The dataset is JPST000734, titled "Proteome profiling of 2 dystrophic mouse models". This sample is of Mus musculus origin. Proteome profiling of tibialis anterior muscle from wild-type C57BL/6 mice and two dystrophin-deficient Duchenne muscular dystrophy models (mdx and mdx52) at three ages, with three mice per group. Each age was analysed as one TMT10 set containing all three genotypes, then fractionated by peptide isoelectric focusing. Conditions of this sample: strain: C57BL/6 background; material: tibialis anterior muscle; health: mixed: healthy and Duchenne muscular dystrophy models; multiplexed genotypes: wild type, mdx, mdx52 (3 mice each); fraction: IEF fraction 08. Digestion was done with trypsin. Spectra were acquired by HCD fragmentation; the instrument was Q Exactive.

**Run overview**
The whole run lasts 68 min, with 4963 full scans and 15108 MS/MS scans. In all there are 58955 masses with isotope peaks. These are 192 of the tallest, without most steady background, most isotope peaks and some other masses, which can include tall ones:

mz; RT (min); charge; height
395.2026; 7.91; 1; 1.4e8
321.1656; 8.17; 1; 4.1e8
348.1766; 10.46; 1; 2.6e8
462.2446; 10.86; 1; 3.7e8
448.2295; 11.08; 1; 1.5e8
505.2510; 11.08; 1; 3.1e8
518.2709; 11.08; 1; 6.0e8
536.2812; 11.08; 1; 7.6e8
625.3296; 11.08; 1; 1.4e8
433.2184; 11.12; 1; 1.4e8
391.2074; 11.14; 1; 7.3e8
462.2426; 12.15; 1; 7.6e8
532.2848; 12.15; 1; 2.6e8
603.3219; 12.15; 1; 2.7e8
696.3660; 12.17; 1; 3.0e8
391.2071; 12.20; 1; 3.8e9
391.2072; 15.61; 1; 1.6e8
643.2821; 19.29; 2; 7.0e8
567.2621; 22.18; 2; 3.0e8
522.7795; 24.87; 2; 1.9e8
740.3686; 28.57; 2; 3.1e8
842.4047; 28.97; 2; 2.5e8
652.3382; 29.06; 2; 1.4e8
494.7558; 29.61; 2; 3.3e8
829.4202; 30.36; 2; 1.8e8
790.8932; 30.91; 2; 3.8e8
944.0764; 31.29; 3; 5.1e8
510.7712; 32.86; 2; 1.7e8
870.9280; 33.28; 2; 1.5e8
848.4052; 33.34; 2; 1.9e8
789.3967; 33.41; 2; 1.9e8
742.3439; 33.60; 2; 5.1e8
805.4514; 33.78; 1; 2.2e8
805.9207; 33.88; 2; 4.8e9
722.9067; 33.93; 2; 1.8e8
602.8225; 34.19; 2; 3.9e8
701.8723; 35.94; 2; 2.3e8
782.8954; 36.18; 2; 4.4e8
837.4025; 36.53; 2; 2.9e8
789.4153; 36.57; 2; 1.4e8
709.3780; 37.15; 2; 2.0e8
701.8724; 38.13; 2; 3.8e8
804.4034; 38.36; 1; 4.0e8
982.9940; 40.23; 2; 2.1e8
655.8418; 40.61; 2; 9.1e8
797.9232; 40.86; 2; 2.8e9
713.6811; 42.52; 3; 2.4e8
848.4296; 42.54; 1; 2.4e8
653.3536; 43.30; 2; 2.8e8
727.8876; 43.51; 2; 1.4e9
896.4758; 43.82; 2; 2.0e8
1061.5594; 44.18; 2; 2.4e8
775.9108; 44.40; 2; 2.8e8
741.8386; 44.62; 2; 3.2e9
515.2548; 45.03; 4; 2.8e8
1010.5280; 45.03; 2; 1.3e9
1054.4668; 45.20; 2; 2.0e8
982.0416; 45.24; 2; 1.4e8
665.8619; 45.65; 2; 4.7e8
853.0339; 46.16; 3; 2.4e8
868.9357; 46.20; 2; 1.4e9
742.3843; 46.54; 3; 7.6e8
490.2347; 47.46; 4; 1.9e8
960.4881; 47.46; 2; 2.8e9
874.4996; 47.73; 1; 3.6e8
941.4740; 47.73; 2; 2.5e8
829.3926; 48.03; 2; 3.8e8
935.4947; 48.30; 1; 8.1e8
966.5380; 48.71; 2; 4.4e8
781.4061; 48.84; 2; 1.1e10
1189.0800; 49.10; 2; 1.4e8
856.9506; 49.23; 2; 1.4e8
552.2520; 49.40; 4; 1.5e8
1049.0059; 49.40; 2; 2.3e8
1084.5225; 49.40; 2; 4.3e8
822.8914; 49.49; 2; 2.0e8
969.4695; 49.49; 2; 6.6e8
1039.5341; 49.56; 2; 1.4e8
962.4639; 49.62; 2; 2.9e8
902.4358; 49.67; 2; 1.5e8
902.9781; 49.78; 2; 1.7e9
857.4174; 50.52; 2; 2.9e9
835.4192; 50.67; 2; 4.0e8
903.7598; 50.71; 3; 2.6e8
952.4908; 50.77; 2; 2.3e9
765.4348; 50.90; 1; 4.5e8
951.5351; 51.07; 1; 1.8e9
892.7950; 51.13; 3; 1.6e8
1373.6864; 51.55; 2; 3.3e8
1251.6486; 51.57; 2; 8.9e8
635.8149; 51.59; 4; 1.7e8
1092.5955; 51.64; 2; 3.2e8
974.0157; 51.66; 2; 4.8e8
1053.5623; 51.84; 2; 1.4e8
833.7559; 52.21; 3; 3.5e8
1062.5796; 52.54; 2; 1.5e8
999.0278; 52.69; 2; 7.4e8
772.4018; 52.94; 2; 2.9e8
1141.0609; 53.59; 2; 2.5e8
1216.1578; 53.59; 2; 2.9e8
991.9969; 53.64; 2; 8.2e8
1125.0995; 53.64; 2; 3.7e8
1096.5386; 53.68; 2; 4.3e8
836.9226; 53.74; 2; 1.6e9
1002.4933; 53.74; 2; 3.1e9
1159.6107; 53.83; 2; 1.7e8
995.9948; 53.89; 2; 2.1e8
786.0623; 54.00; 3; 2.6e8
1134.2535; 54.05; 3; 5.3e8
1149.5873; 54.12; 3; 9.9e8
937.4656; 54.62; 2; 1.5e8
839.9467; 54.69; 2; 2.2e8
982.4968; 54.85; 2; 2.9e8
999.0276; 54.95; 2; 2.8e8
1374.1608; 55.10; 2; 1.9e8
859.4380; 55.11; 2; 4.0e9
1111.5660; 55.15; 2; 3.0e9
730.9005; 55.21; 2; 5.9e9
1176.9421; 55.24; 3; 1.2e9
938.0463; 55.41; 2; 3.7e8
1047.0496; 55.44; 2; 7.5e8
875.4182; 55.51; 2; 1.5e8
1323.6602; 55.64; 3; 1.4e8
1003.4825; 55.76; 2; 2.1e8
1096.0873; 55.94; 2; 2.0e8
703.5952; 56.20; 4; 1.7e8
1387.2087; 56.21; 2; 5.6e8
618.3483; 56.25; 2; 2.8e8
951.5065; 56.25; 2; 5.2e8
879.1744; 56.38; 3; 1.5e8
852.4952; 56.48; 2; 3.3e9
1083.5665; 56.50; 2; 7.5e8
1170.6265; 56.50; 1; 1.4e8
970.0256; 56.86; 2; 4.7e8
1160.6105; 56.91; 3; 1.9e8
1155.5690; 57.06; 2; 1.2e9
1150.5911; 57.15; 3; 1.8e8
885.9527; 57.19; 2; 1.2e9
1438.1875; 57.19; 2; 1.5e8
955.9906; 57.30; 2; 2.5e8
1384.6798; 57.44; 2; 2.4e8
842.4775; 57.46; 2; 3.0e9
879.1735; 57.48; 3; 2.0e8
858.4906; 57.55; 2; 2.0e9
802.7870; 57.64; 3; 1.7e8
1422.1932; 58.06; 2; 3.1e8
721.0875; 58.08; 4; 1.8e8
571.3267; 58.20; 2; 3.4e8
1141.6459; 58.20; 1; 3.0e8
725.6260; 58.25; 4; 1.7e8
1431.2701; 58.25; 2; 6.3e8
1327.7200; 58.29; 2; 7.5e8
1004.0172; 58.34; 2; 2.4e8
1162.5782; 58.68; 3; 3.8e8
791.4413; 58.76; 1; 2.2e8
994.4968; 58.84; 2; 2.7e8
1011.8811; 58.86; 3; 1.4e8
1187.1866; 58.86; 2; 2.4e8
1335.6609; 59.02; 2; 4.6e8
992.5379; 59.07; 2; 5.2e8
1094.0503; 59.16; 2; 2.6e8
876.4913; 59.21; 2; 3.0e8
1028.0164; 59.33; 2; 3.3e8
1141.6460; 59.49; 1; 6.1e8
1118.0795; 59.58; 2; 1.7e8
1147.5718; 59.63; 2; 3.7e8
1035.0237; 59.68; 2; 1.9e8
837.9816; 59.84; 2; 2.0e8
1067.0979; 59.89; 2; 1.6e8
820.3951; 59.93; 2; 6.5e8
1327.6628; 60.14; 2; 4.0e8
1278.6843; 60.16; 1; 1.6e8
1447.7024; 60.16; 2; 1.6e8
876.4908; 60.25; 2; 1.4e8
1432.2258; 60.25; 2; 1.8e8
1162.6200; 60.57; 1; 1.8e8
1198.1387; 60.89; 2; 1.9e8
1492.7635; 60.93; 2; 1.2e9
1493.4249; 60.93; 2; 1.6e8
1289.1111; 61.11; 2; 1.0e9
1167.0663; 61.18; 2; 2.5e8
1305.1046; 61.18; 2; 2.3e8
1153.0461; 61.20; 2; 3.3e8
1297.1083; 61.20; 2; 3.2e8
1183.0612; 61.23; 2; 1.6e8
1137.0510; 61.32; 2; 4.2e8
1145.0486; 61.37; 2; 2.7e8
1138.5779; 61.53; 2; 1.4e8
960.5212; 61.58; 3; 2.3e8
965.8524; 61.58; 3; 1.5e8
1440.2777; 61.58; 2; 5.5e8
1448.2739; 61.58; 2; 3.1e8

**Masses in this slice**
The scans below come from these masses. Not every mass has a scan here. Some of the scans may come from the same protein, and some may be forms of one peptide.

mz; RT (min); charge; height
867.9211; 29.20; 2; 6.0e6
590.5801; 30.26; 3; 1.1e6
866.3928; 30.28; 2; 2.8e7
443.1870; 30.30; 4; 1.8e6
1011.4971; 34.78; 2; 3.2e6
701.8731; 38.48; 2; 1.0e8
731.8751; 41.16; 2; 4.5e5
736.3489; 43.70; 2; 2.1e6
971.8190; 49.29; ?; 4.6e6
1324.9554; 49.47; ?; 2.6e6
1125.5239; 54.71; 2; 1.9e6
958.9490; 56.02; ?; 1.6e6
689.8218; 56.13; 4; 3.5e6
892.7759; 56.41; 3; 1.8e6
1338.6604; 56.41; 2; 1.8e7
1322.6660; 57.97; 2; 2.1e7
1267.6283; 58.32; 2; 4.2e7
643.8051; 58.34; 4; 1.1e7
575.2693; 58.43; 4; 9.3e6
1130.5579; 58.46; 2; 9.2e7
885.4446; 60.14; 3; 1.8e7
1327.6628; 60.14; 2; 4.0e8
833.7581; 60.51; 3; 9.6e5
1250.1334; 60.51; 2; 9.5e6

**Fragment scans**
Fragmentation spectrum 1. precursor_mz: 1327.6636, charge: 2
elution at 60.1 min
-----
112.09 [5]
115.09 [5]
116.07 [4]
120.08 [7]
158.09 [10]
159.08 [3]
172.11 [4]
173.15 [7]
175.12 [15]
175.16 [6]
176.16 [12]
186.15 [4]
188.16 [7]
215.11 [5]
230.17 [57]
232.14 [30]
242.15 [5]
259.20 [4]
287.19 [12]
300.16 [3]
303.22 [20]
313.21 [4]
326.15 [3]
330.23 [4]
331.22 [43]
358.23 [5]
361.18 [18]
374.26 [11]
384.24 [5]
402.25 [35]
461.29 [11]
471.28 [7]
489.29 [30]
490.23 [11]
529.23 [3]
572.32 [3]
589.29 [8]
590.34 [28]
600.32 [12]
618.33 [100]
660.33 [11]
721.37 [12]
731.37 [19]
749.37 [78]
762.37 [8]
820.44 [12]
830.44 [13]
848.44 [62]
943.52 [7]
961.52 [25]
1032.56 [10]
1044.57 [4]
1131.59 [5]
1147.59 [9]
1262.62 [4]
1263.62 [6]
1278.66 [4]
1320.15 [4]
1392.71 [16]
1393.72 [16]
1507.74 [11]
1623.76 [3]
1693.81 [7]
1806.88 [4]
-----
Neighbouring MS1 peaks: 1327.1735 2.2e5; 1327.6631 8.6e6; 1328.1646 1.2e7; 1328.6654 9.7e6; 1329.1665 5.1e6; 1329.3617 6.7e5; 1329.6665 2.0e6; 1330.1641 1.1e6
Peak labels:
y1 175.12
y2 232.14
y3 361.18
y4 490.23
y5 589.29
y6 660.33
y7 731.37
y8 830.44
y9 943.52
y10 1044.57
y11 1131.59
y12 1278.66
y13 1392.71
y14 1507.74
y16 1693.81
y17 1806.88
b1 331.22
b2 402.25
b3 489.29
b4 618.33
b5 749.37
b6 848.44
b7 961.52
b8 1032.56
b9 1147.59
b10 1262.62
y1-NH3 158.09
y2-NH3 215.11
b2-H2O 384.24
b3-H2O 471.28
b4-H2O 600.32
a1 303.22
a2 374.26
a3 461.29
a4 590.34
a5 721.37
a6 820.44
internal AS 159.08
internal VAA 242.15
internal LAD 300.16
immonium R-NH3 112.09
immonium F 120.08
cleaved tag 230.17
b10 isotope 1263.62
y13 isotope 1393.72
Assignment: [TMT6plex]-TASEMVLADDNFSTIVAAVEEGR
Probability correct: 99%
From: Sarcoplasmic/endoplasmic reticulum calcium ATPase 1 (Atp2a1, Q8R429) (or a close relative)

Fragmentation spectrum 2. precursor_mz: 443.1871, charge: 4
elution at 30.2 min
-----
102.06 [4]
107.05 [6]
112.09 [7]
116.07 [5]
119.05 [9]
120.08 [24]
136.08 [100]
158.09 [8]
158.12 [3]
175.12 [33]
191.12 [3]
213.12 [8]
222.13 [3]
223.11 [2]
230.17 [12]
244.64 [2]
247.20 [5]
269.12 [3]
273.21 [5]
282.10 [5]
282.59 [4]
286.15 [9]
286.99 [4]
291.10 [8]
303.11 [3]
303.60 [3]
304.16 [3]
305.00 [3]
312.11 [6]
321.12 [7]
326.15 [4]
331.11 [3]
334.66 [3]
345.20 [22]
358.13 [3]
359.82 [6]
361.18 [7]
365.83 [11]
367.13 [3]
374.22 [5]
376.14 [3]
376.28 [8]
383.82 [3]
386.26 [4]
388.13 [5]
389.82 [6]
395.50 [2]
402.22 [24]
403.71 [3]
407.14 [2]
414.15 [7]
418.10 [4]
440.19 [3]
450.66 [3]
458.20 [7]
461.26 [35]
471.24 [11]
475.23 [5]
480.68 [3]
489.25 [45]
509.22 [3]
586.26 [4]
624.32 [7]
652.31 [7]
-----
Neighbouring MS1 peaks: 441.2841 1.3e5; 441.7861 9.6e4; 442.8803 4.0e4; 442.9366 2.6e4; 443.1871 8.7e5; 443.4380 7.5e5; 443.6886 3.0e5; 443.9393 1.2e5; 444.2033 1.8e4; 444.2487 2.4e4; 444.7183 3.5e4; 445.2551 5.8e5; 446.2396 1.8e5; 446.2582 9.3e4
Peak labels:
y1 175.12
y2 304.16
y3 361.18
y4 475.23
y7++ 407.14
y8++ 480.68
b1 345.20
b2 402.22
b3 489.25
b4 652.31
y1-NH3 158.09
y2-H2O 286.15
y4-NH3 458.20
y5-NH3 586.26
b3-H2O 471.24
a2 374.22
a3 461.26
a4 624.32
immonium E 102.06
immonium R-NH3 112.09
immonium F 120.08
immonium Y 136.08
cleaved tag 230.17
Assignment: [TMT6plex]-DGSYSAFGDQNGER and a calcium ion in place of two protons (+37.947 Da), position not fixed by the fragments
Probability correct: 90%
From: Murinoglobulin-1 (Mug1, P28665) (or a close relative)

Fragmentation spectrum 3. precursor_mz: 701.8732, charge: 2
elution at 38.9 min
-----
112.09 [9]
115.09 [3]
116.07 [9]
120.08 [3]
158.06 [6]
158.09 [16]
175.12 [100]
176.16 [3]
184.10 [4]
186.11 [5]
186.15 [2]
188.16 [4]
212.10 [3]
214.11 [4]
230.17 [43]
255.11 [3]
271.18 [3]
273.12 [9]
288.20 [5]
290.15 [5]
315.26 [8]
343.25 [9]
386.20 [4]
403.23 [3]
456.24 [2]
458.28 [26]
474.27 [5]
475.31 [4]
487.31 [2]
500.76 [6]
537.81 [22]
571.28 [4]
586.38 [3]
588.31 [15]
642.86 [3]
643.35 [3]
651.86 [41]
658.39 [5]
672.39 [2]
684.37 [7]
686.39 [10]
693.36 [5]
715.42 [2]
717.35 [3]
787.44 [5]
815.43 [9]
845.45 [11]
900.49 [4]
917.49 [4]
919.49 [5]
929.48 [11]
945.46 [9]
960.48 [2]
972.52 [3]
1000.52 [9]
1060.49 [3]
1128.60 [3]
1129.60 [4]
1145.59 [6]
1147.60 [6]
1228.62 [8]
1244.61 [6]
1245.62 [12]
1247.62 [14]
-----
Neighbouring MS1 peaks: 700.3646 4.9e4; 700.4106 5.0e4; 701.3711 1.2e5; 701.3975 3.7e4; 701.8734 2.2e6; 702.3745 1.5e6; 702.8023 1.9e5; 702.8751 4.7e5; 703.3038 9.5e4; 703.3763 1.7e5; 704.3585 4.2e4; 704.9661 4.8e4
Peak labels:
y1 175.12
y2 288.20
y5 588.31
y6 717.35
y8 945.46
b2 458.28
b4 686.39
b5 815.43
b9 1228.62
y1-NH3 158.09
y2-NH3 271.18
y5-NH3 571.28
a5 787.44
precursor-NH3++ 693.36
immonium R-NH3 112.09
cleaved tag 230.17
Assignment: [TMT6plex]-VEVEEDGQLR
Probability correct: 98%
From: DnaJ homolog subfamily B member 8 (Dnajb8, Q9QYI7)

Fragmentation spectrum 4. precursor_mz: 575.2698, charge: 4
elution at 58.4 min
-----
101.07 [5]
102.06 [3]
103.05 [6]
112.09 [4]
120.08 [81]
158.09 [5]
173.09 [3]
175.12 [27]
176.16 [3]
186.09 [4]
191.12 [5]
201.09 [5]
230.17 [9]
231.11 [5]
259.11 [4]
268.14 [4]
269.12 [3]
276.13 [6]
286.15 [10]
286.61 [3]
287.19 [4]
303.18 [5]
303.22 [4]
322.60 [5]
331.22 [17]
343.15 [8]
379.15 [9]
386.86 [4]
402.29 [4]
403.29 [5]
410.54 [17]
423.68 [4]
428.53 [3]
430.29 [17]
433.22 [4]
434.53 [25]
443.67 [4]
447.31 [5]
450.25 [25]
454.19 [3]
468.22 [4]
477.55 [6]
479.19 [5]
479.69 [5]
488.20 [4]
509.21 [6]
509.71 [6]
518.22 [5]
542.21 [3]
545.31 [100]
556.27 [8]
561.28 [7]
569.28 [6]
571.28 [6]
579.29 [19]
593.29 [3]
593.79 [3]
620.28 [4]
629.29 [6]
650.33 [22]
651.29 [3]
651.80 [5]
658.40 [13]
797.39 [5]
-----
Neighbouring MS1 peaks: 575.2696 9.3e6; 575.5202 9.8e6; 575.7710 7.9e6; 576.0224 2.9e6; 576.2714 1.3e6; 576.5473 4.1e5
Peak labels:
y1 175.12
y2 303.18
y3 450.25
y4 579.29
y5 650.33
y6 797.39
y8++ 518.22
b1 331.22
b2 430.29
b3 545.31
b4 658.40
y1-NH3 158.09
y2-NH3 286.15
y3-NH3 433.22
y4-H2O 561.28
y8-H2O++ 509.21
a1 303.22
a2 402.29
internal AE-CO 173.09
internal GQ 186.09
internal AE 201.09
internal FQ 276.13
immonium Q 101.07
immonium E 102.06
immonium R-NH3 112.09
immonium F 120.08
cleaved tag 230.17
y8-H2O++ isotope 509.71
Assignment: [TMT6plex]-TVDLSGQAFDEAFAEFQR with a calcium ion in place of two protons (+37.947 Da) (unlocalised)
Probability correct: 90%
From: Myomesin-1 (Myom1, Q62234)

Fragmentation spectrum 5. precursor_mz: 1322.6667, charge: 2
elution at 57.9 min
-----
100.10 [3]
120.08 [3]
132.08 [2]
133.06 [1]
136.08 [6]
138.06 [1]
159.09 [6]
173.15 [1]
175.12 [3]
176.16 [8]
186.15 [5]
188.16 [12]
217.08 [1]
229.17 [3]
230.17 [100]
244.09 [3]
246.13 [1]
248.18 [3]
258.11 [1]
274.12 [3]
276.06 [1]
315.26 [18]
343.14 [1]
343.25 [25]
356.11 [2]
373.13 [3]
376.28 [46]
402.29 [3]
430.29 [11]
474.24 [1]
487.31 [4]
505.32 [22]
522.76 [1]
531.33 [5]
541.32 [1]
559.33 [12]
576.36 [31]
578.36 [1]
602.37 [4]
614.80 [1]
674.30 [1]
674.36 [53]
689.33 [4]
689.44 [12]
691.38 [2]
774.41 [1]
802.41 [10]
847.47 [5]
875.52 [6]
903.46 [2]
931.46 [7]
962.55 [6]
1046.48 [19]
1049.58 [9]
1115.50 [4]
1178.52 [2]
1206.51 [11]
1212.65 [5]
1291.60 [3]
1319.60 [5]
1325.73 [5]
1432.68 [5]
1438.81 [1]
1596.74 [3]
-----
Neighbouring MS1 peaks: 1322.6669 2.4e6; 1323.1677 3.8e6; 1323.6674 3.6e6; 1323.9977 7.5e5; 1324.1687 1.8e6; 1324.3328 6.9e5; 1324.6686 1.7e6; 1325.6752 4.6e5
Peak labels:
y1 376.28
y2 505.32
y3 576.36
y4 689.44
y5 875.52
y6 962.55
y7 1049.58
y8 1212.65
y9 1325.73
y10 1438.81
b1 343.25
b2 430.29
b3 559.33
b4 674.36
b5 802.41
b6 931.46
b7 1046.48
b8 1206.51
b9 1319.60
b10 1432.68
y2-H2O 487.31
b3-H2O 541.32
a1 315.26
a2 402.29
a3 531.33
a5 774.41
a6 903.46
a8 1178.52
a9 1291.60
internal SE 217.08
internal DQ 244.09
internal C[Carbamidomethyl]I-CO 246.13
internal QE 258.11
internal C[Carbamidomethyl]I 274.12
internal DC[Carbamidomethyl] 276.06
internal EDQ 373.13
internal SSWL 474.24
immonium Y 136.08
immonium W 159.09
cleaved tag 230.17
Assignment: [TMT6plex]-LSEDQEDC[Carbamidomethyl]ILYSSWLAEK[TMT6plex]
Probability correct: 99%
From: Murinoglobulin-1 (Mug1, P28665)

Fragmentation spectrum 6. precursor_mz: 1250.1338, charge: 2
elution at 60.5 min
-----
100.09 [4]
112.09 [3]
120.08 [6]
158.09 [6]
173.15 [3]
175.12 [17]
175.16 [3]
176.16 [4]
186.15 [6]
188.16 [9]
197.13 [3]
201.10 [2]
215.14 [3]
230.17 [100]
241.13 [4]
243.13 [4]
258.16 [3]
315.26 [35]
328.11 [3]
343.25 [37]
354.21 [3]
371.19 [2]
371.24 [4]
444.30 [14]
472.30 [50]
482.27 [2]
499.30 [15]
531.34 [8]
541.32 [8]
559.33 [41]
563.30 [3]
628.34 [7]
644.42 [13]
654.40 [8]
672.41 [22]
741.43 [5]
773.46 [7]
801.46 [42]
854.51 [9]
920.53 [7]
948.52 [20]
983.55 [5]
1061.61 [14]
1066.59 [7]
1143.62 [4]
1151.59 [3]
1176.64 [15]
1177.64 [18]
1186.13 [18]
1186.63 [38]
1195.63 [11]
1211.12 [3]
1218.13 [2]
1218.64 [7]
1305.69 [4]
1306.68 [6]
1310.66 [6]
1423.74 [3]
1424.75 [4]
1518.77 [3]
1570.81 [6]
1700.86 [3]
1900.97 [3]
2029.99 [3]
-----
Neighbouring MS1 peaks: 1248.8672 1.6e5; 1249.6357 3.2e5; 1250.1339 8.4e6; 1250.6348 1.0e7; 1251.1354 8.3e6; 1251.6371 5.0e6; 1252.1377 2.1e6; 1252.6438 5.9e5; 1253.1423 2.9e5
Peak labels:
y1 175.12
y4 563.30
b1 343.25
b2 472.30
b3 559.33
b4 672.41
b5 801.46
b6 948.52
b7 1061.61
b8 1176.64
b9 1305.69
y1-NH3 158.09
y2-CH4SO 258.16
y3-CH4SO 371.24
y4-CH4SO 499.30
y5-CH4SO 628.34
y6-CH4SO 741.43
y7-CH4SO 854.51
y8-CH4SO 983.55
b3-H2O 541.32
b4-H2O 654.40
a1 315.26
a2 444.30
a3 531.34
a4 644.42
a5 773.46
a6 920.53
precursor-CH4SO++ 1218.13
internal LE-CO 215.14
internal LE 243.13
internal LEQ 371.19
immonium R-NH3 112.09
immonium F 120.08
cleaved tag 230.17
b8 isotope 1177.64
precursor-CH4SO++ isotope 1218.64
b9 isotope 1306.68
Assignment: [TMT6plex]-IESLEFLDEM[Oxidation]ELLEQLM[Oxidation]R
Probability correct: 99%
From: Leucine carboxyl methyltransferase 1 (Lcmt1, A2RTH5)

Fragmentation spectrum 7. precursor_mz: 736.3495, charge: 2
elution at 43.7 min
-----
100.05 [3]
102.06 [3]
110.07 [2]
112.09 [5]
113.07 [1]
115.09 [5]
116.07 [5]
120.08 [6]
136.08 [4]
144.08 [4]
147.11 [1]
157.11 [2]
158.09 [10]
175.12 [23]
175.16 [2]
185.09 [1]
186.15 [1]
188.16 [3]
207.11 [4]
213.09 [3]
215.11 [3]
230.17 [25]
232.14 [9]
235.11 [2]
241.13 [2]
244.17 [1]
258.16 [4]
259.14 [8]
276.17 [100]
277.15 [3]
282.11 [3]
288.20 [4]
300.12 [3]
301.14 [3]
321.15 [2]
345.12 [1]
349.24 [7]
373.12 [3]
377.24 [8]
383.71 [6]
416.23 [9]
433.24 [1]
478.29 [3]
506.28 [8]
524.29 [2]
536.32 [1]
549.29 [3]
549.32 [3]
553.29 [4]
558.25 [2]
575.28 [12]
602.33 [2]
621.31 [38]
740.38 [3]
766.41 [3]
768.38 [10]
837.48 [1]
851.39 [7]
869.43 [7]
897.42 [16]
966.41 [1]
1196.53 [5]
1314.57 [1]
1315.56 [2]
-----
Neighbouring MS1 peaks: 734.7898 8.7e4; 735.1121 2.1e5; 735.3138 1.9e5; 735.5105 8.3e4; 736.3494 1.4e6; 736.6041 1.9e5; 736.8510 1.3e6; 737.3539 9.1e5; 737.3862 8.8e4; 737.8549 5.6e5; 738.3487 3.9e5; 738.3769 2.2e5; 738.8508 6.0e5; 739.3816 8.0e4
Peak labels:
y1 175.12
y2 276.17
y5 575.28
y7 851.39
y8 966.41
b1 377.24
b2 506.28
b3 621.31
b4 768.38
b5 897.42
b8 1196.53
y1-H2O 157.11
y1-NH3 158.09
y2-H2O 258.16
y2-NH3 259.14
y5-NH3 558.25
a1 349.24
a2 478.29
a4 740.38
a5 869.43
internal PS 185.09
internal PSD-H2O 282.11
internal PSD 300.12
immonium E 102.06
immonium R-NH3 112.09
immonium F 120.08
cleaved tag 230.17
Assignment: [TMT6plex]-FEDFEPSDTR
Probability correct: 99%
From: E3 ubiquitin-protein ligase HECTD3 (Hectd3, Q3U487)

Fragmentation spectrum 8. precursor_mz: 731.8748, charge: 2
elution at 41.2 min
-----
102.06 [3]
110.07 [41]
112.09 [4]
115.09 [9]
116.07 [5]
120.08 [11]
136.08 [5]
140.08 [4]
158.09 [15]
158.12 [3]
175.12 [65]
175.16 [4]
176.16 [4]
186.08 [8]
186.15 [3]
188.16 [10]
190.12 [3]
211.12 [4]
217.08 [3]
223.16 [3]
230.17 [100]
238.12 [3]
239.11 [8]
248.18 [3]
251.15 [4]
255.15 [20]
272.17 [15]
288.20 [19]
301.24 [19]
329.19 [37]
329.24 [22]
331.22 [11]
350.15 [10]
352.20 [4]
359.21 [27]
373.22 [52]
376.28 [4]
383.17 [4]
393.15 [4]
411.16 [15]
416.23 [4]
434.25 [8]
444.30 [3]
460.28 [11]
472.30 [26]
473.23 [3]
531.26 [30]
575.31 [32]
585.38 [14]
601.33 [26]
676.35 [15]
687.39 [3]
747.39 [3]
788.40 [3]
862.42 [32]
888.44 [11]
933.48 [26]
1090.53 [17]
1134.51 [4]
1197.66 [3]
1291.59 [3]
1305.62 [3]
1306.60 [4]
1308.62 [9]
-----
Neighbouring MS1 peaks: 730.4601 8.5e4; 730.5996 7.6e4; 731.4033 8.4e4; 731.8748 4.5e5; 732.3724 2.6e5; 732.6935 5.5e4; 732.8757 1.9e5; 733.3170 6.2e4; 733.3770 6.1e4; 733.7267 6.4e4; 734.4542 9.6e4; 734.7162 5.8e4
Peak labels:
y1 175.12
y2 272.17
y3 373.22
y5 601.33
y8 888.44
y10 1134.51
b1 329.24
b2 460.28
b3 575.31
b4 676.35
b5 747.39
b6 862.42
b8 1090.53
y1-NH3 158.09
y2-NH3 255.15
a1 301.24
internal DT 217.08
immonium R-NH3 112.09
cleaved tag 230.17
Assignment: [TMT6plex]-VMDTADLDTPR
Probability correct: 99%
From: Ras-like protein family member 12 (Rasl12, Q08AT1)

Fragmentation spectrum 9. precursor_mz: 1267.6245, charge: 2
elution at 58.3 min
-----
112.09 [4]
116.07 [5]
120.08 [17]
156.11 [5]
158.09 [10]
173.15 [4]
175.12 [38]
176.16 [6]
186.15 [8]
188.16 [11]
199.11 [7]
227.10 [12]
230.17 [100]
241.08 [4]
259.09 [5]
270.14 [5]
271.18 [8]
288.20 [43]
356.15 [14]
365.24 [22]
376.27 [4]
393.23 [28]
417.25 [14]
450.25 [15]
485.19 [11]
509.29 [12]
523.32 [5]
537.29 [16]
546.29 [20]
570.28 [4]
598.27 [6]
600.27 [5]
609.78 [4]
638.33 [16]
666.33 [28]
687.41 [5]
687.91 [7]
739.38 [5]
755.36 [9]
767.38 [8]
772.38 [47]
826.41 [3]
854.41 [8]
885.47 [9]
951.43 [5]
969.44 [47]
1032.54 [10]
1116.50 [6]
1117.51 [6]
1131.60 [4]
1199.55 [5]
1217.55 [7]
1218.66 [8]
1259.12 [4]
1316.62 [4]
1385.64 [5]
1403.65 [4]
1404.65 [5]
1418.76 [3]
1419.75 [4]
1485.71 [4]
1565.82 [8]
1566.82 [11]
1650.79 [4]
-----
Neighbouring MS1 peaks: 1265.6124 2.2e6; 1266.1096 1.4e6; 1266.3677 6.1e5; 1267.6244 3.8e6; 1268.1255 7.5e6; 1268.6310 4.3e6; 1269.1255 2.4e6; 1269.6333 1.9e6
Peak labels:
y1 175.12
y2 288.20
y3 417.25
y4 546.29
y6 772.38
y7 885.47
y8 1032.54
y9 1131.60
y12 1418.76
y13 1565.82
b1 393.23
b2 450.25
b3 537.29
b4 666.33
b5 767.38
b6 854.41
b7 969.44
b8 1116.50
b9 1217.55
b10 1316.62
b11 1403.65
y1-NH3 158.09
y2-NH3 271.18
y6-NH3 755.36
b7-H2O 951.43
b9-H2O 1199.55
b11-H2O 1385.64
a1 365.24
a3 509.29
a4 638.33
a5 739.38
a6 826.41
precursor-NH3++ 1259.12
internal PE-CO 199.11
internal PE 227.10
internal EE-H2O 241.08
internal EE 259.09
internal PEE 356.15
internal PEEE 485.19
internal PEEEL 598.27
immonium R-NH3 112.09
immonium F 120.08
cleaved tag 230.17
b8 isotope 1117.51
b11 isotope 1404.65
y12 isotope 1419.75
y13 isotope 1566.82
Assignment: [TMT6plex]-YGSETSDFTVSVFIPEEELR
Probability correct: 99%
From: Myomesin-1 (Myom1, Q62234)

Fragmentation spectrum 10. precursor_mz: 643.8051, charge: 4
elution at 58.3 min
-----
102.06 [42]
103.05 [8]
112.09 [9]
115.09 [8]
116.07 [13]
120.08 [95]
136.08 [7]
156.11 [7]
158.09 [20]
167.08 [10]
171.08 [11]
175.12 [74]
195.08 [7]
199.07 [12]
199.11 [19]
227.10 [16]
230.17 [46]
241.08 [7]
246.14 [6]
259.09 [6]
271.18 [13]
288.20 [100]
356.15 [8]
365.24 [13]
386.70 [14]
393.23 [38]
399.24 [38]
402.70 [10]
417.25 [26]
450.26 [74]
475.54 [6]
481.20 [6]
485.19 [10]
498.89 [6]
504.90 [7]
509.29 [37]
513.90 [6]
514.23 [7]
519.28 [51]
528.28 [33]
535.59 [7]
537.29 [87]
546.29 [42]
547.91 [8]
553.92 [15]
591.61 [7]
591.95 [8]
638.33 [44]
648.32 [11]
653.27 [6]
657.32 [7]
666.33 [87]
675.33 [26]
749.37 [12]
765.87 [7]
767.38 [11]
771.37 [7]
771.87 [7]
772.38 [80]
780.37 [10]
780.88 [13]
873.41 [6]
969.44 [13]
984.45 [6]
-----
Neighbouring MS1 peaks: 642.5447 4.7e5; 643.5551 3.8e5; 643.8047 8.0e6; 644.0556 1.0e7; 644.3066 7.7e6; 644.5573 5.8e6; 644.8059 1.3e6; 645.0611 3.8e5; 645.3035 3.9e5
Peak labels: no assignments
Assignment: not identified

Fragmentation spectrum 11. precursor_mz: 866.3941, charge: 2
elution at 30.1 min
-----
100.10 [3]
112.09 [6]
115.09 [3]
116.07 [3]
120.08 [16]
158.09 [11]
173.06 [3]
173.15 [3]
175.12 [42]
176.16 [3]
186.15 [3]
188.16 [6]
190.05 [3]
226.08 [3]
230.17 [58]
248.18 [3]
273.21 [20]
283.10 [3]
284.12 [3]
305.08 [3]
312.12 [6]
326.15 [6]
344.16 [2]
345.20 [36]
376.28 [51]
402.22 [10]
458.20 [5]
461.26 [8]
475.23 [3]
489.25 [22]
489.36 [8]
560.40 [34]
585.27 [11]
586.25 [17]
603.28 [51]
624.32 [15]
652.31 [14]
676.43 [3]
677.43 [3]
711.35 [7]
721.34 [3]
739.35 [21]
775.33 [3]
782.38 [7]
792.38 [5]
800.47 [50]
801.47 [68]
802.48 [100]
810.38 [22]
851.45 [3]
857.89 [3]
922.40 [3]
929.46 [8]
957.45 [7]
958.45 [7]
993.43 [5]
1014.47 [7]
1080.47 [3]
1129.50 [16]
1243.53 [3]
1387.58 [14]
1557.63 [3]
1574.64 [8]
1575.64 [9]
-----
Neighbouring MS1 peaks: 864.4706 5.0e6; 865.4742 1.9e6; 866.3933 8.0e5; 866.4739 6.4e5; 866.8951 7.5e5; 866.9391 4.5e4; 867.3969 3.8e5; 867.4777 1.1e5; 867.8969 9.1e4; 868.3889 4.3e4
Compared with scan 2, the neutral mass is about 37.95 Da lighter. Shared peaks include scan 2's b1, b2, b3, b4, y1 and y4.
Peak labels:
y1 175.12
y4 475.23
y5 603.28
y7 775.33
y8 922.40
y9 993.43
y10 1080.47
y11 1243.53
y13 1387.58
b1 345.20
b2 402.22
b3 489.25
b4 652.31
b5 739.35
b6 810.38
b7 957.45
b8 1014.47
b9 1129.50
y1-NH3 158.09
y3-NH3 344.16
y4-NH3 458.20
y5-H2O 585.27
y5-NH3 586.25
b5-H2O 721.34
b6-H2O 792.38
a3 461.26
a4 624.32
a5 711.35
a6 782.38
a7 929.46
precursor-NH3++ 857.89
internal GD 173.06
immonium R-NH3 112.09
immonium F 120.08
cleaved tag 230.17
b7 isotope 958.45
Assignment: [TMT6plex]-DGSYSAFGDQNGER
Probability correct: 99%
From: Murinoglobulin-1 (Mug1, P28665) (or a close relative)

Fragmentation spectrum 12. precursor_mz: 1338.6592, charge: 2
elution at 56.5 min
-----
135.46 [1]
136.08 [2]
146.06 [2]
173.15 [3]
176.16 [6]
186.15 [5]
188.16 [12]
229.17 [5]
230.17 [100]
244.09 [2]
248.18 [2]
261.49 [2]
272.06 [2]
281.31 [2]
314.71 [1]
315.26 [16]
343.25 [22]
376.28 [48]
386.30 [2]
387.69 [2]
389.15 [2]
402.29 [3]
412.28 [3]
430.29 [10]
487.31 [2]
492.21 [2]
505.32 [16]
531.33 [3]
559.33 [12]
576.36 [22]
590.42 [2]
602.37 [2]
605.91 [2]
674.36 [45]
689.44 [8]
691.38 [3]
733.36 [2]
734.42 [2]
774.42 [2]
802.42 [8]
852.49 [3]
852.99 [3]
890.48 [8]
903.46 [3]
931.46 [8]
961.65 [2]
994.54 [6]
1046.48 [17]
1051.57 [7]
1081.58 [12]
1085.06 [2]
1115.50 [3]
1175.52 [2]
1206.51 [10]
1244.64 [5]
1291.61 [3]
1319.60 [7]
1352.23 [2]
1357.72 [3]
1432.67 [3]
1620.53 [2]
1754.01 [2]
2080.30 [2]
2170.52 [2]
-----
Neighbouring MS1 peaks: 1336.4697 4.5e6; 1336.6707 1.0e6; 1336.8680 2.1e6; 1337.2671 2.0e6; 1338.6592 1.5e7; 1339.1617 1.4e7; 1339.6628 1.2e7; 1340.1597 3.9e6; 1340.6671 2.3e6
Compared with scan 5, this peptide measures about 31.99 Da heavier. Shared peaks include that scan's b7, b8, b9, b10, y1, y2, y3 and y4. Moved by the same mass: scan 5's y6 to 994.54, y7 to 1081.58, y8 to 1244.64, y9 to 1357.72.
Peak labels:
y1 376.28
y2 505.32
y3 576.36
y4 689.44
y6 994.54
y7 1081.58
y8 1244.64
y9 1357.72
b1 343.25
b2 430.29
b3 559.33
b4 674.36
b5 802.42
b6 931.46
b7 1046.48
b8 1206.51
b9 1319.60
b10 1432.67
y2-H2O 487.31
y5-NH3 890.48
y16-NH3++ 1115.50
b2-H2O 412.28
a1 315.26
a2 402.29
a3 531.33
a5 774.42
a6 903.46
a9 1291.61
internal DQ 244.09
internal DC[Carbamidomethyl]I 389.15
immonium Y 136.08
cleaved tag 230.17
Assignment: [TMT6plex]-LSEDQEDC[Carbamidomethyl]ILYSSW[Dioxidation]LAEK[TMT6plex]
Probability correct: 90%
From: Murinoglobulin-1 (Mug1, P28665)

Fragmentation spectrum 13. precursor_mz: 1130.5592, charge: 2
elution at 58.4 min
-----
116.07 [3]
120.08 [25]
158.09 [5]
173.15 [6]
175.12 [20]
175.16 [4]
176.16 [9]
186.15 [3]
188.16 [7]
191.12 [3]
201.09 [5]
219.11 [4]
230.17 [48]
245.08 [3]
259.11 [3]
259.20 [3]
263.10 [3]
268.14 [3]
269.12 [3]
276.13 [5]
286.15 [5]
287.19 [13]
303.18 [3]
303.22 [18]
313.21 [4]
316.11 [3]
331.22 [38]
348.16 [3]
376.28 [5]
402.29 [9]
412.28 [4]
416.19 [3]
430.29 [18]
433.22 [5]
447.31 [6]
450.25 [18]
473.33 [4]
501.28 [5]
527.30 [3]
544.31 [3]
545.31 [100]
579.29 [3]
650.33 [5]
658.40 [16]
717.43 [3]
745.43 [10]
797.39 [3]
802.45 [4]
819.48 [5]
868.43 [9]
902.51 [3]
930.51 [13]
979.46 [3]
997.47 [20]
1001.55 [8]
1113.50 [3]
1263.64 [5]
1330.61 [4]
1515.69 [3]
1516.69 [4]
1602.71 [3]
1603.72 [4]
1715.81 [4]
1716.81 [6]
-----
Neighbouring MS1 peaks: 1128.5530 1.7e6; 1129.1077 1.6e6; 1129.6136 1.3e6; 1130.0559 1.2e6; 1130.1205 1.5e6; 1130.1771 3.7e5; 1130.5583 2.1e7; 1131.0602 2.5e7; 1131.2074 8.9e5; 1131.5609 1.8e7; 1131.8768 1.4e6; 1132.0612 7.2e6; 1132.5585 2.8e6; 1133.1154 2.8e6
Against scan 4, this peptide measures about 37.95 Da lighter. The peaks in common include that scan's b3, b4, y1, y2, y3, y4, y5 and y6.
Peak labels:
y1 175.12
y2 303.18
y3 450.25
y4 579.29
y5 650.33
y6 797.39
y7 868.43
y8 997.47
y11 1330.61
y13 1515.69
y14 1602.71
y15 1715.81
b1 331.22
b2 430.29
b3 545.31
b4 658.40
b5 745.43
b6 802.45
b7 930.51
b8 1001.55
b10 1263.64
y1-NH3 158.09
y2-NH3 286.15
y3-NH3 433.22
y8-H2O 979.46
b2-H2O 412.28
b3-H2O 527.30
a1 303.22
a2 402.29
a5 717.43
a7 902.51
internal AF-CO 191.12
internal EA 201.09
internal AF 219.11
internal DE 245.08
internal FD 263.10
internal FQ 276.13
internal DEA 316.11
internal EAF 348.16
immonium F 120.08
cleaved tag 230.17
y13 isotope 1516.69
y14 isotope 1603.72
y15 isotope 1716.81
Assignment: [TMT6plex]-TVDLSGQAFDEAFAEFQR
Probability correct: 99%
From: Myomesin-1 (Myom1, Q62234)

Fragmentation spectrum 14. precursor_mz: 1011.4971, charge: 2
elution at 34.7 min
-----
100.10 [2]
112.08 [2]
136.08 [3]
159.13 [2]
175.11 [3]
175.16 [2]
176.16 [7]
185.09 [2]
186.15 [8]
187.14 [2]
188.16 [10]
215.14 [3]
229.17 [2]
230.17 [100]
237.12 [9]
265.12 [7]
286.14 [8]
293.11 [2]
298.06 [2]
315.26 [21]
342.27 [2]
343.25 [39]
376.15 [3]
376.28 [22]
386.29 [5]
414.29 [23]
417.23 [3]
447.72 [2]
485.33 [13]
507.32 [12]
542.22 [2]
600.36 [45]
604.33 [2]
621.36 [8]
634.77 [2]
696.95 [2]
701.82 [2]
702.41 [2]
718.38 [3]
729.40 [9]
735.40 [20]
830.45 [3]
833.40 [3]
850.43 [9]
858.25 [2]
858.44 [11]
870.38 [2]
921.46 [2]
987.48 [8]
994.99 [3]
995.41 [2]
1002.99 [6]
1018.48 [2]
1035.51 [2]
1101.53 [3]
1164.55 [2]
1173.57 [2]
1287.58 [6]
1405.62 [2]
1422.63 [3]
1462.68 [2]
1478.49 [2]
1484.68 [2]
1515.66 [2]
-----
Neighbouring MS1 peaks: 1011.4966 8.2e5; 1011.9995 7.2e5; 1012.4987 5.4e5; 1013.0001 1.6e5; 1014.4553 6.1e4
Peak labels:
y1 376.28
y2 507.32
y3 621.36
y4 735.40
y5 850.43
y6 921.46
y7 1035.51
y8 1164.55
y10 1422.63
b1 343.25
b2 414.29
b3 485.33
b4 600.36
b5 729.40
b6 858.44
b7 987.48
b8 1101.53
b10 1287.58
b12 1515.66
y3-NH3 604.33
y4-NH3 718.38
y5-NH3 833.40
y7-NH3 1018.48
a1 315.26
a2 386.29
a6 830.45
precursor-NH3++ 1002.99
cleaved tag 230.17
Assignment: [TMT6plex]-LAADEEENADNNMK[TMT6plex]
Probability correct: 99%
From: Transferrin receptor protein 1 (Tfrc, Q62351)

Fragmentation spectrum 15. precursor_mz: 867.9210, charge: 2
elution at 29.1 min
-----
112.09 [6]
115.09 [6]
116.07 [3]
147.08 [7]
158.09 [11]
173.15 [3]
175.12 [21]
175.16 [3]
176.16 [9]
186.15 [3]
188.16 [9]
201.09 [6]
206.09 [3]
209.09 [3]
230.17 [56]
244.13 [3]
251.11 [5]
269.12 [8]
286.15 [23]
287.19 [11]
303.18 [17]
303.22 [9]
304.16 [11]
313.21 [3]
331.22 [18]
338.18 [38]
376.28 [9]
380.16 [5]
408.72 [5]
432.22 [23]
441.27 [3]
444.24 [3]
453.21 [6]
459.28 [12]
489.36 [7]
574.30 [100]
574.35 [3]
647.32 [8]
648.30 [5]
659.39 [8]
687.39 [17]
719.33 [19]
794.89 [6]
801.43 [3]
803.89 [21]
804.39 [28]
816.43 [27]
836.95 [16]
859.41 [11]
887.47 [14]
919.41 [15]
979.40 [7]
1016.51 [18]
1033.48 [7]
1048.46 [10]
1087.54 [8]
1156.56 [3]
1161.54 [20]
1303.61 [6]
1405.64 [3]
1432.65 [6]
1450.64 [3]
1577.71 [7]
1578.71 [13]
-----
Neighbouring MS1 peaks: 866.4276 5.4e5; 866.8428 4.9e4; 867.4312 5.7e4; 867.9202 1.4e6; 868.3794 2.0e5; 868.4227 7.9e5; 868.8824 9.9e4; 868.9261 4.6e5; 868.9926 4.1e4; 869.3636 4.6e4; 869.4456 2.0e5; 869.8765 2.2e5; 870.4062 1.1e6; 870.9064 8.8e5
Peak labels:
y1 147.08
y2 303.18
y3 432.22
y5 648.30
y6 719.33
y8 919.41
y9 1048.46
y10 1161.54
b1 331.22
b2 459.28
b3 574.30
b4 687.39
b5 816.43
b6 887.47
b7 1016.51
b8 1087.54
b10 1303.61
b12++ 794.89
y2-NH3 286.15
b2-H2O 441.27
b9-H2O 1156.56
a1 303.22
a4 659.39
precursor-NH3++ 859.41
internal EA 201.09
immonium R-NH3 112.09
cleaved tag 230.17
Assignment: [TMT6plex]-TQDIEAEASEERQ
Probability correct: 99%
From: Isoform 2 of Sarcalumenin (Srl, Q7TQ48-1)

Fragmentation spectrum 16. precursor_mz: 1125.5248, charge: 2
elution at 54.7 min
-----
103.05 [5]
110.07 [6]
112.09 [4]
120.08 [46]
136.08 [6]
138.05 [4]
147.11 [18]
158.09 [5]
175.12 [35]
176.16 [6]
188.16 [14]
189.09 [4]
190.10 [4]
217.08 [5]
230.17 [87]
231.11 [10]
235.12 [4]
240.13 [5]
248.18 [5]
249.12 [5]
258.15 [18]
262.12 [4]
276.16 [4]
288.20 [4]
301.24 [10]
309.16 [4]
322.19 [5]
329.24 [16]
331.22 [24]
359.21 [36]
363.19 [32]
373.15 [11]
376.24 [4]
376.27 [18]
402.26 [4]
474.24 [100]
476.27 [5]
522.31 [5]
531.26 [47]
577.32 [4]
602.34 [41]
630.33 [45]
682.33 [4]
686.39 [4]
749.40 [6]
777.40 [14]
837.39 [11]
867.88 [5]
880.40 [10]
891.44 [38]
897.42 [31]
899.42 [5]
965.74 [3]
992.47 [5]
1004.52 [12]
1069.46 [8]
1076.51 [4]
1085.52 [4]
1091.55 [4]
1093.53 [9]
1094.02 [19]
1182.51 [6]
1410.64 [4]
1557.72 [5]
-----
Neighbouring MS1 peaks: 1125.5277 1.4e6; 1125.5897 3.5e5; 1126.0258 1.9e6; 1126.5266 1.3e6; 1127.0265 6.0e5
Peak labels:
y1 175.12
y2 322.19
y4 522.31
y5 682.33
y7 897.42
b1 359.21
b2 474.24
b3 531.26
b4 630.33
b5 777.40
b6 891.44
b7 1004.52
b8 1091.55
y1-NH3 158.09
y7-NH3 880.40
a1 331.22
a4 602.34
a5 749.40
precursor-CH4SO++ 1093.53
internal FN 262.12
immonium R-NH3 112.09
immonium F 120.08
cleaved tag 230.17
precursor-CH4SO++ isotope 1094.02
Assignment: [TMT6plex]-EDGVFNISM[Oxidation]DNTC[Carbamidomethyl]SLFR
Probability correct: 99%
From: GMP synthase [glutamine-hydrolyzing] (Gmps, Q3THK7)

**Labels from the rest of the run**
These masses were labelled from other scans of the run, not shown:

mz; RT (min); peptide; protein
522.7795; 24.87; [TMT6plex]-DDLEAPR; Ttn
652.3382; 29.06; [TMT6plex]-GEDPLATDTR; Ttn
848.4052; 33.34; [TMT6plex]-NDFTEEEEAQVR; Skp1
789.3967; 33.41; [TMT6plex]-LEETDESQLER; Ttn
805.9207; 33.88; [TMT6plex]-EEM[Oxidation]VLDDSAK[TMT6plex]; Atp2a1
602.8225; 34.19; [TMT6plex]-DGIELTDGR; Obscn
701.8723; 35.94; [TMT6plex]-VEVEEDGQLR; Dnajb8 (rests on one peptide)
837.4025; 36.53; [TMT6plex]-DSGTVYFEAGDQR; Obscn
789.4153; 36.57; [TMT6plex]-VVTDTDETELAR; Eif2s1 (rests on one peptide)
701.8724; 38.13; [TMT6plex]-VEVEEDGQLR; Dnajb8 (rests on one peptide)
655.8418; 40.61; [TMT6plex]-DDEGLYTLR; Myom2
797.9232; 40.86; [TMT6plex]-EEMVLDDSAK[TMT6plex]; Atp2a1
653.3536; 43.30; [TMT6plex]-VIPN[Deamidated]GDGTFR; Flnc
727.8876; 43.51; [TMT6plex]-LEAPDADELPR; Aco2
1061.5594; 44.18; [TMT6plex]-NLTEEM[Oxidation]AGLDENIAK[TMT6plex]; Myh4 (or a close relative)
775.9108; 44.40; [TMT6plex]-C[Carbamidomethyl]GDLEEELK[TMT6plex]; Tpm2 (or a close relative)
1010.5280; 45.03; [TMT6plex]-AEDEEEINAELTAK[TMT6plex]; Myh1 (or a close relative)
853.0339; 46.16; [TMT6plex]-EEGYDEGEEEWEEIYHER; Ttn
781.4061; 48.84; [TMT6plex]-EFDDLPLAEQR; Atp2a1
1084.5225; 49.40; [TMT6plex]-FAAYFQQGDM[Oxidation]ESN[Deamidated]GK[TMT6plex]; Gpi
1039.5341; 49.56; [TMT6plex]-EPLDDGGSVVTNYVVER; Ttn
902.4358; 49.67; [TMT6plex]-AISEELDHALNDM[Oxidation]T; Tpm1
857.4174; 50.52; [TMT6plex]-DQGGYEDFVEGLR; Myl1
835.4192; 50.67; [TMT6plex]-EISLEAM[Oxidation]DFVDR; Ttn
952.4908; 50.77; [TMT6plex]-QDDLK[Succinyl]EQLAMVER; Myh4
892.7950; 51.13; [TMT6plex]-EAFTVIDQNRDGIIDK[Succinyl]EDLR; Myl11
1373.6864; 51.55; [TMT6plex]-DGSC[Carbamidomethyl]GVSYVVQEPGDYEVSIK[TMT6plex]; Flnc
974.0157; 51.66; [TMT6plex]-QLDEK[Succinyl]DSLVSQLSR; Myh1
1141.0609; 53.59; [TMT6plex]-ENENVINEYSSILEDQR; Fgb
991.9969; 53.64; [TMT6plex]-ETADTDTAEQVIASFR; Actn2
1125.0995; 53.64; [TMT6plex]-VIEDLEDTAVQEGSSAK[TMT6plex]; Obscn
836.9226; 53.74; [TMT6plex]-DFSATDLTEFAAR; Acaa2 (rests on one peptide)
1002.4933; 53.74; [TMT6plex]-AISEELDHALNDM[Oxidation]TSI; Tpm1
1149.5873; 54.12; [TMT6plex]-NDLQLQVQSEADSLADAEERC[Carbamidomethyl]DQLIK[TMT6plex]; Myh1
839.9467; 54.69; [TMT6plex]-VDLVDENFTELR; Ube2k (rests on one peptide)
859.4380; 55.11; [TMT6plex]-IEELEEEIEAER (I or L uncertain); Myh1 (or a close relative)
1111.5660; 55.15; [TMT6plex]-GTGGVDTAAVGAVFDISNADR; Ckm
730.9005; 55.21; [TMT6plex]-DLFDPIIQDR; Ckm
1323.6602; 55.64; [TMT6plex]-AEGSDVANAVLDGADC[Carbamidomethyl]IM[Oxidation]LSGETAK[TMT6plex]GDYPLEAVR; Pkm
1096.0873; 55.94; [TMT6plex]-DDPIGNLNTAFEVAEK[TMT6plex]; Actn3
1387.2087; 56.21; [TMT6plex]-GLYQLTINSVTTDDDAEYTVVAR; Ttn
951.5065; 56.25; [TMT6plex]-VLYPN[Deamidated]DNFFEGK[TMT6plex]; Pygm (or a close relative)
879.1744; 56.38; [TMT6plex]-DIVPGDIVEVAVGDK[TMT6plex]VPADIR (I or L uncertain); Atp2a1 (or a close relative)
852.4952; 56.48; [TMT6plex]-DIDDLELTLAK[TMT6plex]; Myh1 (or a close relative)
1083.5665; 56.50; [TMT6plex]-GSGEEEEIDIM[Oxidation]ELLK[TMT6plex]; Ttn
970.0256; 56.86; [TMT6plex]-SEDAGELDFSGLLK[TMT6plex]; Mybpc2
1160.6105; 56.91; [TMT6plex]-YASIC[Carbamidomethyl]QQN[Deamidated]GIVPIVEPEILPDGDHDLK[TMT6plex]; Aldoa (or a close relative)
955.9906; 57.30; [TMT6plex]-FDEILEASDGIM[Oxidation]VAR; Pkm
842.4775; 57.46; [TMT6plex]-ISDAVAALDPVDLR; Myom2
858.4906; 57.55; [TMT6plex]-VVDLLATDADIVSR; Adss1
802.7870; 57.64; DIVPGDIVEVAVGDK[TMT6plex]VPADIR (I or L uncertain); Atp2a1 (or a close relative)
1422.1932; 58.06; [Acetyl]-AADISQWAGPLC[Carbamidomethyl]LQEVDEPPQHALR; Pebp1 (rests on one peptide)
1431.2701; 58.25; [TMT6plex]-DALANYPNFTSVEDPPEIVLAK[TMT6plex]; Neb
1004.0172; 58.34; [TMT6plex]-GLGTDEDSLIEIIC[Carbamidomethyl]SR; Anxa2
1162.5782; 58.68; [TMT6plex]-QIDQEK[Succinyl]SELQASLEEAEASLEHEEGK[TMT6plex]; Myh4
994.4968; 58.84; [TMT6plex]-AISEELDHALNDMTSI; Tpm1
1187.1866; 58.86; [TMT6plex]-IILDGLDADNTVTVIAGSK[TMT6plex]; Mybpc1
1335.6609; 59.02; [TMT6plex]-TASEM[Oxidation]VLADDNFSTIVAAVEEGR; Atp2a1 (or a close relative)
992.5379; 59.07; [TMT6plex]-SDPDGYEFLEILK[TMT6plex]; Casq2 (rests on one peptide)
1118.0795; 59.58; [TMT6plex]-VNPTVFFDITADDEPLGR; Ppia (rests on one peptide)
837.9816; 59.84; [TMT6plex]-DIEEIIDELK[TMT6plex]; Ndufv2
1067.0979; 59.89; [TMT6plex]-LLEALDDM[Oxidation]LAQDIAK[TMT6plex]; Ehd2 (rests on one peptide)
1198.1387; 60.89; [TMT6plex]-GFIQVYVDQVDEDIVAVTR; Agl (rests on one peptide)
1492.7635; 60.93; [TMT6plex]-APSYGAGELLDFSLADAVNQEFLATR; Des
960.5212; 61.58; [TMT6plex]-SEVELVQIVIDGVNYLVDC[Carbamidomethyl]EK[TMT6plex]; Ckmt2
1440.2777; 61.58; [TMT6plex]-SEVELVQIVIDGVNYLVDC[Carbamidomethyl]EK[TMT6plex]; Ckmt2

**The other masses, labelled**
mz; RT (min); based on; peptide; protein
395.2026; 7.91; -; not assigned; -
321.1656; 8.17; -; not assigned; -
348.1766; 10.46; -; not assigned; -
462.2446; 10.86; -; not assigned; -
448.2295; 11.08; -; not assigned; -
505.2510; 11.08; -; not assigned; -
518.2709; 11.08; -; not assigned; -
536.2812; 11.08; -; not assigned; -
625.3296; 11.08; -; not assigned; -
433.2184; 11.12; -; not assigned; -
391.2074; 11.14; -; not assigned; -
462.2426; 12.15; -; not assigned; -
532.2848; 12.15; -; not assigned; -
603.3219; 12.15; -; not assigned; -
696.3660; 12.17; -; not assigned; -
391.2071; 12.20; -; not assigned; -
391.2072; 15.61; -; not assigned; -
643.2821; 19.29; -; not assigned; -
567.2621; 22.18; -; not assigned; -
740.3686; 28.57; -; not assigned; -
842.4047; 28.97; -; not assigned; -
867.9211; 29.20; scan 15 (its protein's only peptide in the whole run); [TMT6plex]-TQDIEAEASEERQ; Srl (rests on one peptide)
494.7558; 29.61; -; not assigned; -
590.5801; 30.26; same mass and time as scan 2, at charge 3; [TMT6plex]-DGSYSAFGDQNGER with a calcium ion in place of two protons (+37.947 Da); the site is not settled; Mug1 (or a close relative)
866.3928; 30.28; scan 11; [TMT6plex]-DGSYSAFGDQNGER; Mug1 (or a close relative)
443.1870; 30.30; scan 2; [TMT6plex]-DGSYSAFGDQNGER with a calcium ion in place of two protons (+37.947 Da) (unlocalised); Mug1 (or a close relative)
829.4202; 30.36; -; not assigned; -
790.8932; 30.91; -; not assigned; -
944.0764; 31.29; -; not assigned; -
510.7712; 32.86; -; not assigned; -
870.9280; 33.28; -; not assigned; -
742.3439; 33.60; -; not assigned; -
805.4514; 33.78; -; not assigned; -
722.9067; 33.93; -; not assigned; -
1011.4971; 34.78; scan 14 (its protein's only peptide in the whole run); [TMT6plex]-LAADEEENADNNMK[TMT6plex]; Tfrc (rests on one peptide)
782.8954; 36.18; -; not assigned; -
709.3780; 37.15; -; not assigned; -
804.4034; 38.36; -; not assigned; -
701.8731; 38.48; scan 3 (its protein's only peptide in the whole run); [TMT6plex]-VEVEEDGQLR; Dnajb8 (rests on one peptide)
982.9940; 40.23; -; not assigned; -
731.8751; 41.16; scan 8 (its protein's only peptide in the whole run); [TMT6plex]-VMDTADLDTPR; Rasl12 (rests on one peptide)
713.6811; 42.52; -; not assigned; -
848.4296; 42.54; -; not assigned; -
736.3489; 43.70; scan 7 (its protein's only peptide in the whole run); [TMT6plex]-FEDFEPSDTR; Hectd3 (rests on one peptide)
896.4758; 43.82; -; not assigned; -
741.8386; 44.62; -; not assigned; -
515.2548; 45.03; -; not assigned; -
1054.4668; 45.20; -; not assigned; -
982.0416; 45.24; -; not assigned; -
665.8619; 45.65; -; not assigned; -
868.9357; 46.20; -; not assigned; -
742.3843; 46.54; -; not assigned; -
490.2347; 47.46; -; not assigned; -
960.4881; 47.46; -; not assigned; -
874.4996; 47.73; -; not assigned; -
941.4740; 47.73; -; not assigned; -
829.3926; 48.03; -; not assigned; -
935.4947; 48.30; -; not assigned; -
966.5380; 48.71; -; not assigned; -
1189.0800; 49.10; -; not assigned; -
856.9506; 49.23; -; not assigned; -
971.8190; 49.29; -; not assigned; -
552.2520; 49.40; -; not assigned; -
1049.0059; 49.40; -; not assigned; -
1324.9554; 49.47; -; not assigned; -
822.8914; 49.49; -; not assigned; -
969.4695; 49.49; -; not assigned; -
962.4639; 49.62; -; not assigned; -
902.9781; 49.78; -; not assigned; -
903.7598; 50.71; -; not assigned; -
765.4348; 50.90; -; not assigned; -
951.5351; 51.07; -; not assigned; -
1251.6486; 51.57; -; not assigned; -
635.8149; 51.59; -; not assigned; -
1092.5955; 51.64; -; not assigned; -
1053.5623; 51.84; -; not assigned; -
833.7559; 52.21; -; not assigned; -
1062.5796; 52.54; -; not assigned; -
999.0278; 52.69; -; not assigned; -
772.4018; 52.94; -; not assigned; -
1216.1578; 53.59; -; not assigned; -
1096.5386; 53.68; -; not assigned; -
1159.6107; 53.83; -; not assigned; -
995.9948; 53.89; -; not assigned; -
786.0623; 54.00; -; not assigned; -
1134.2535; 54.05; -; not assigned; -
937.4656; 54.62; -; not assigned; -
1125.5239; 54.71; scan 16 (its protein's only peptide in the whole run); [TMT6plex]-EDGVFNISM[Oxidation]DNTC[Carbamidomethyl]SLFR; Gmps (rests on one peptide)
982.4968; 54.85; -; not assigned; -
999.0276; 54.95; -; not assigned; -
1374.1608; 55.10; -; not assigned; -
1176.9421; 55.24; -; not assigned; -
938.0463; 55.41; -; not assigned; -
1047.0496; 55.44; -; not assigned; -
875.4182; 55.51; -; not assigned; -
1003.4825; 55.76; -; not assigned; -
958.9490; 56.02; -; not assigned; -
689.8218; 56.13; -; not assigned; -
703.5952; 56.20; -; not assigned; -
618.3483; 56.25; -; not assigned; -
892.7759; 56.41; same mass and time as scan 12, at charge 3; [TMT6plex]-LSEDQEDC[Carbamidomethyl]ILYSSW[Dioxidation]LAEK[TMT6plex]; Mug1
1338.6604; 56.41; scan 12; [TMT6plex]-LSEDQEDC[Carbamidomethyl]ILYSSW[Dioxidation]LAEK[TMT6plex]; Mug1
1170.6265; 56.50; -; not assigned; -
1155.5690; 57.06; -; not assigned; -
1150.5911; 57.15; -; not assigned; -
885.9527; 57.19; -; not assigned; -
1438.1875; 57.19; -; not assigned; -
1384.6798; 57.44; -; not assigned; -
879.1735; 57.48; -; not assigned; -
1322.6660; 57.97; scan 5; [TMT6plex]-LSEDQEDC[Carbamidomethyl]ILYSSWLAEK[TMT6plex]; Mug1
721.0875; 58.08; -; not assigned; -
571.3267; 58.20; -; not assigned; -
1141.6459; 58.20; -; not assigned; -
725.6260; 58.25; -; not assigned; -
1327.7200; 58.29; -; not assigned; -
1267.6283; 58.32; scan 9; [TMT6plex]-YGSETSDFTVSVFIPEEELR; Myom1
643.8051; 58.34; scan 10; not assigned; -
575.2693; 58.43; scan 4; [TMT6plex]-TVDLSGQAFDEAFAEFQR + a calcium ion in place of two protons (+37.947 Da) (site open); Myom1
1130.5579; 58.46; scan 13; [TMT6plex]-TVDLSGQAFDEAFAEFQR; Myom1
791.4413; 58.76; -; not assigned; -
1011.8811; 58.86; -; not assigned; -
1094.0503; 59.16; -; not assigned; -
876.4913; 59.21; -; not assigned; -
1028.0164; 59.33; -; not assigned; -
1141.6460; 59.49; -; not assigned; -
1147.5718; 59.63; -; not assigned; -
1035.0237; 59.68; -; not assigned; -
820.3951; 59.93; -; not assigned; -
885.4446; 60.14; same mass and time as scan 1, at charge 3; [TMT6plex]-TASEMVLADDNFSTIVAAVEEGR; Atp2a1 (or a close relative)
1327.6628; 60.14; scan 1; [TMT6plex]-TASEMVLADDNFSTIVAAVEEGR; Atp2a1 (or a close relative)
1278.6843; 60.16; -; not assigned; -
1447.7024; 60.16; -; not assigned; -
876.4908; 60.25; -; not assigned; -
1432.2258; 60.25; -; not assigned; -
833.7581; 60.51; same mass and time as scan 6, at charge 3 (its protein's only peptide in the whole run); [TMT6plex]-IESLEFLDEM[Oxidation]ELLEQLM[Oxidation]R; Lcmt1 (rests on one peptide)
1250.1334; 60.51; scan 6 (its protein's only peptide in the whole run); [TMT6plex]-IESLEFLDEM[Oxidation]ELLEQLM[Oxidation]R; Lcmt1 (rests on one peptide)
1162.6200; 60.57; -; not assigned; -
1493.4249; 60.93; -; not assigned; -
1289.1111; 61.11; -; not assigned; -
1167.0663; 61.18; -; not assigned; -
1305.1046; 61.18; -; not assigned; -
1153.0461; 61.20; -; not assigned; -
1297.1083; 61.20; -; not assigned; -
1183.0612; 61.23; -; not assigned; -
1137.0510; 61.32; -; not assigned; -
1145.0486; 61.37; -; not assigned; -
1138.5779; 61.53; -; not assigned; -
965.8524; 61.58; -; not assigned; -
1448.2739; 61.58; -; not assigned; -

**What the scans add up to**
- Scans 2, 5, 11 and 12: 2 peptides of Murinoglobulin-1 (Mug1, P28665). These scans cover residues 627-644 and 1024-1037 of its 1476 residues. 1 of the peptides could also come from a close relative.
- Scans 4, 9 and 13: 2 peptides of Myomesin-1 (Myom1, Q62234). These scans cover residues 1525-1542 and 1634-1653 of its 1667 residues.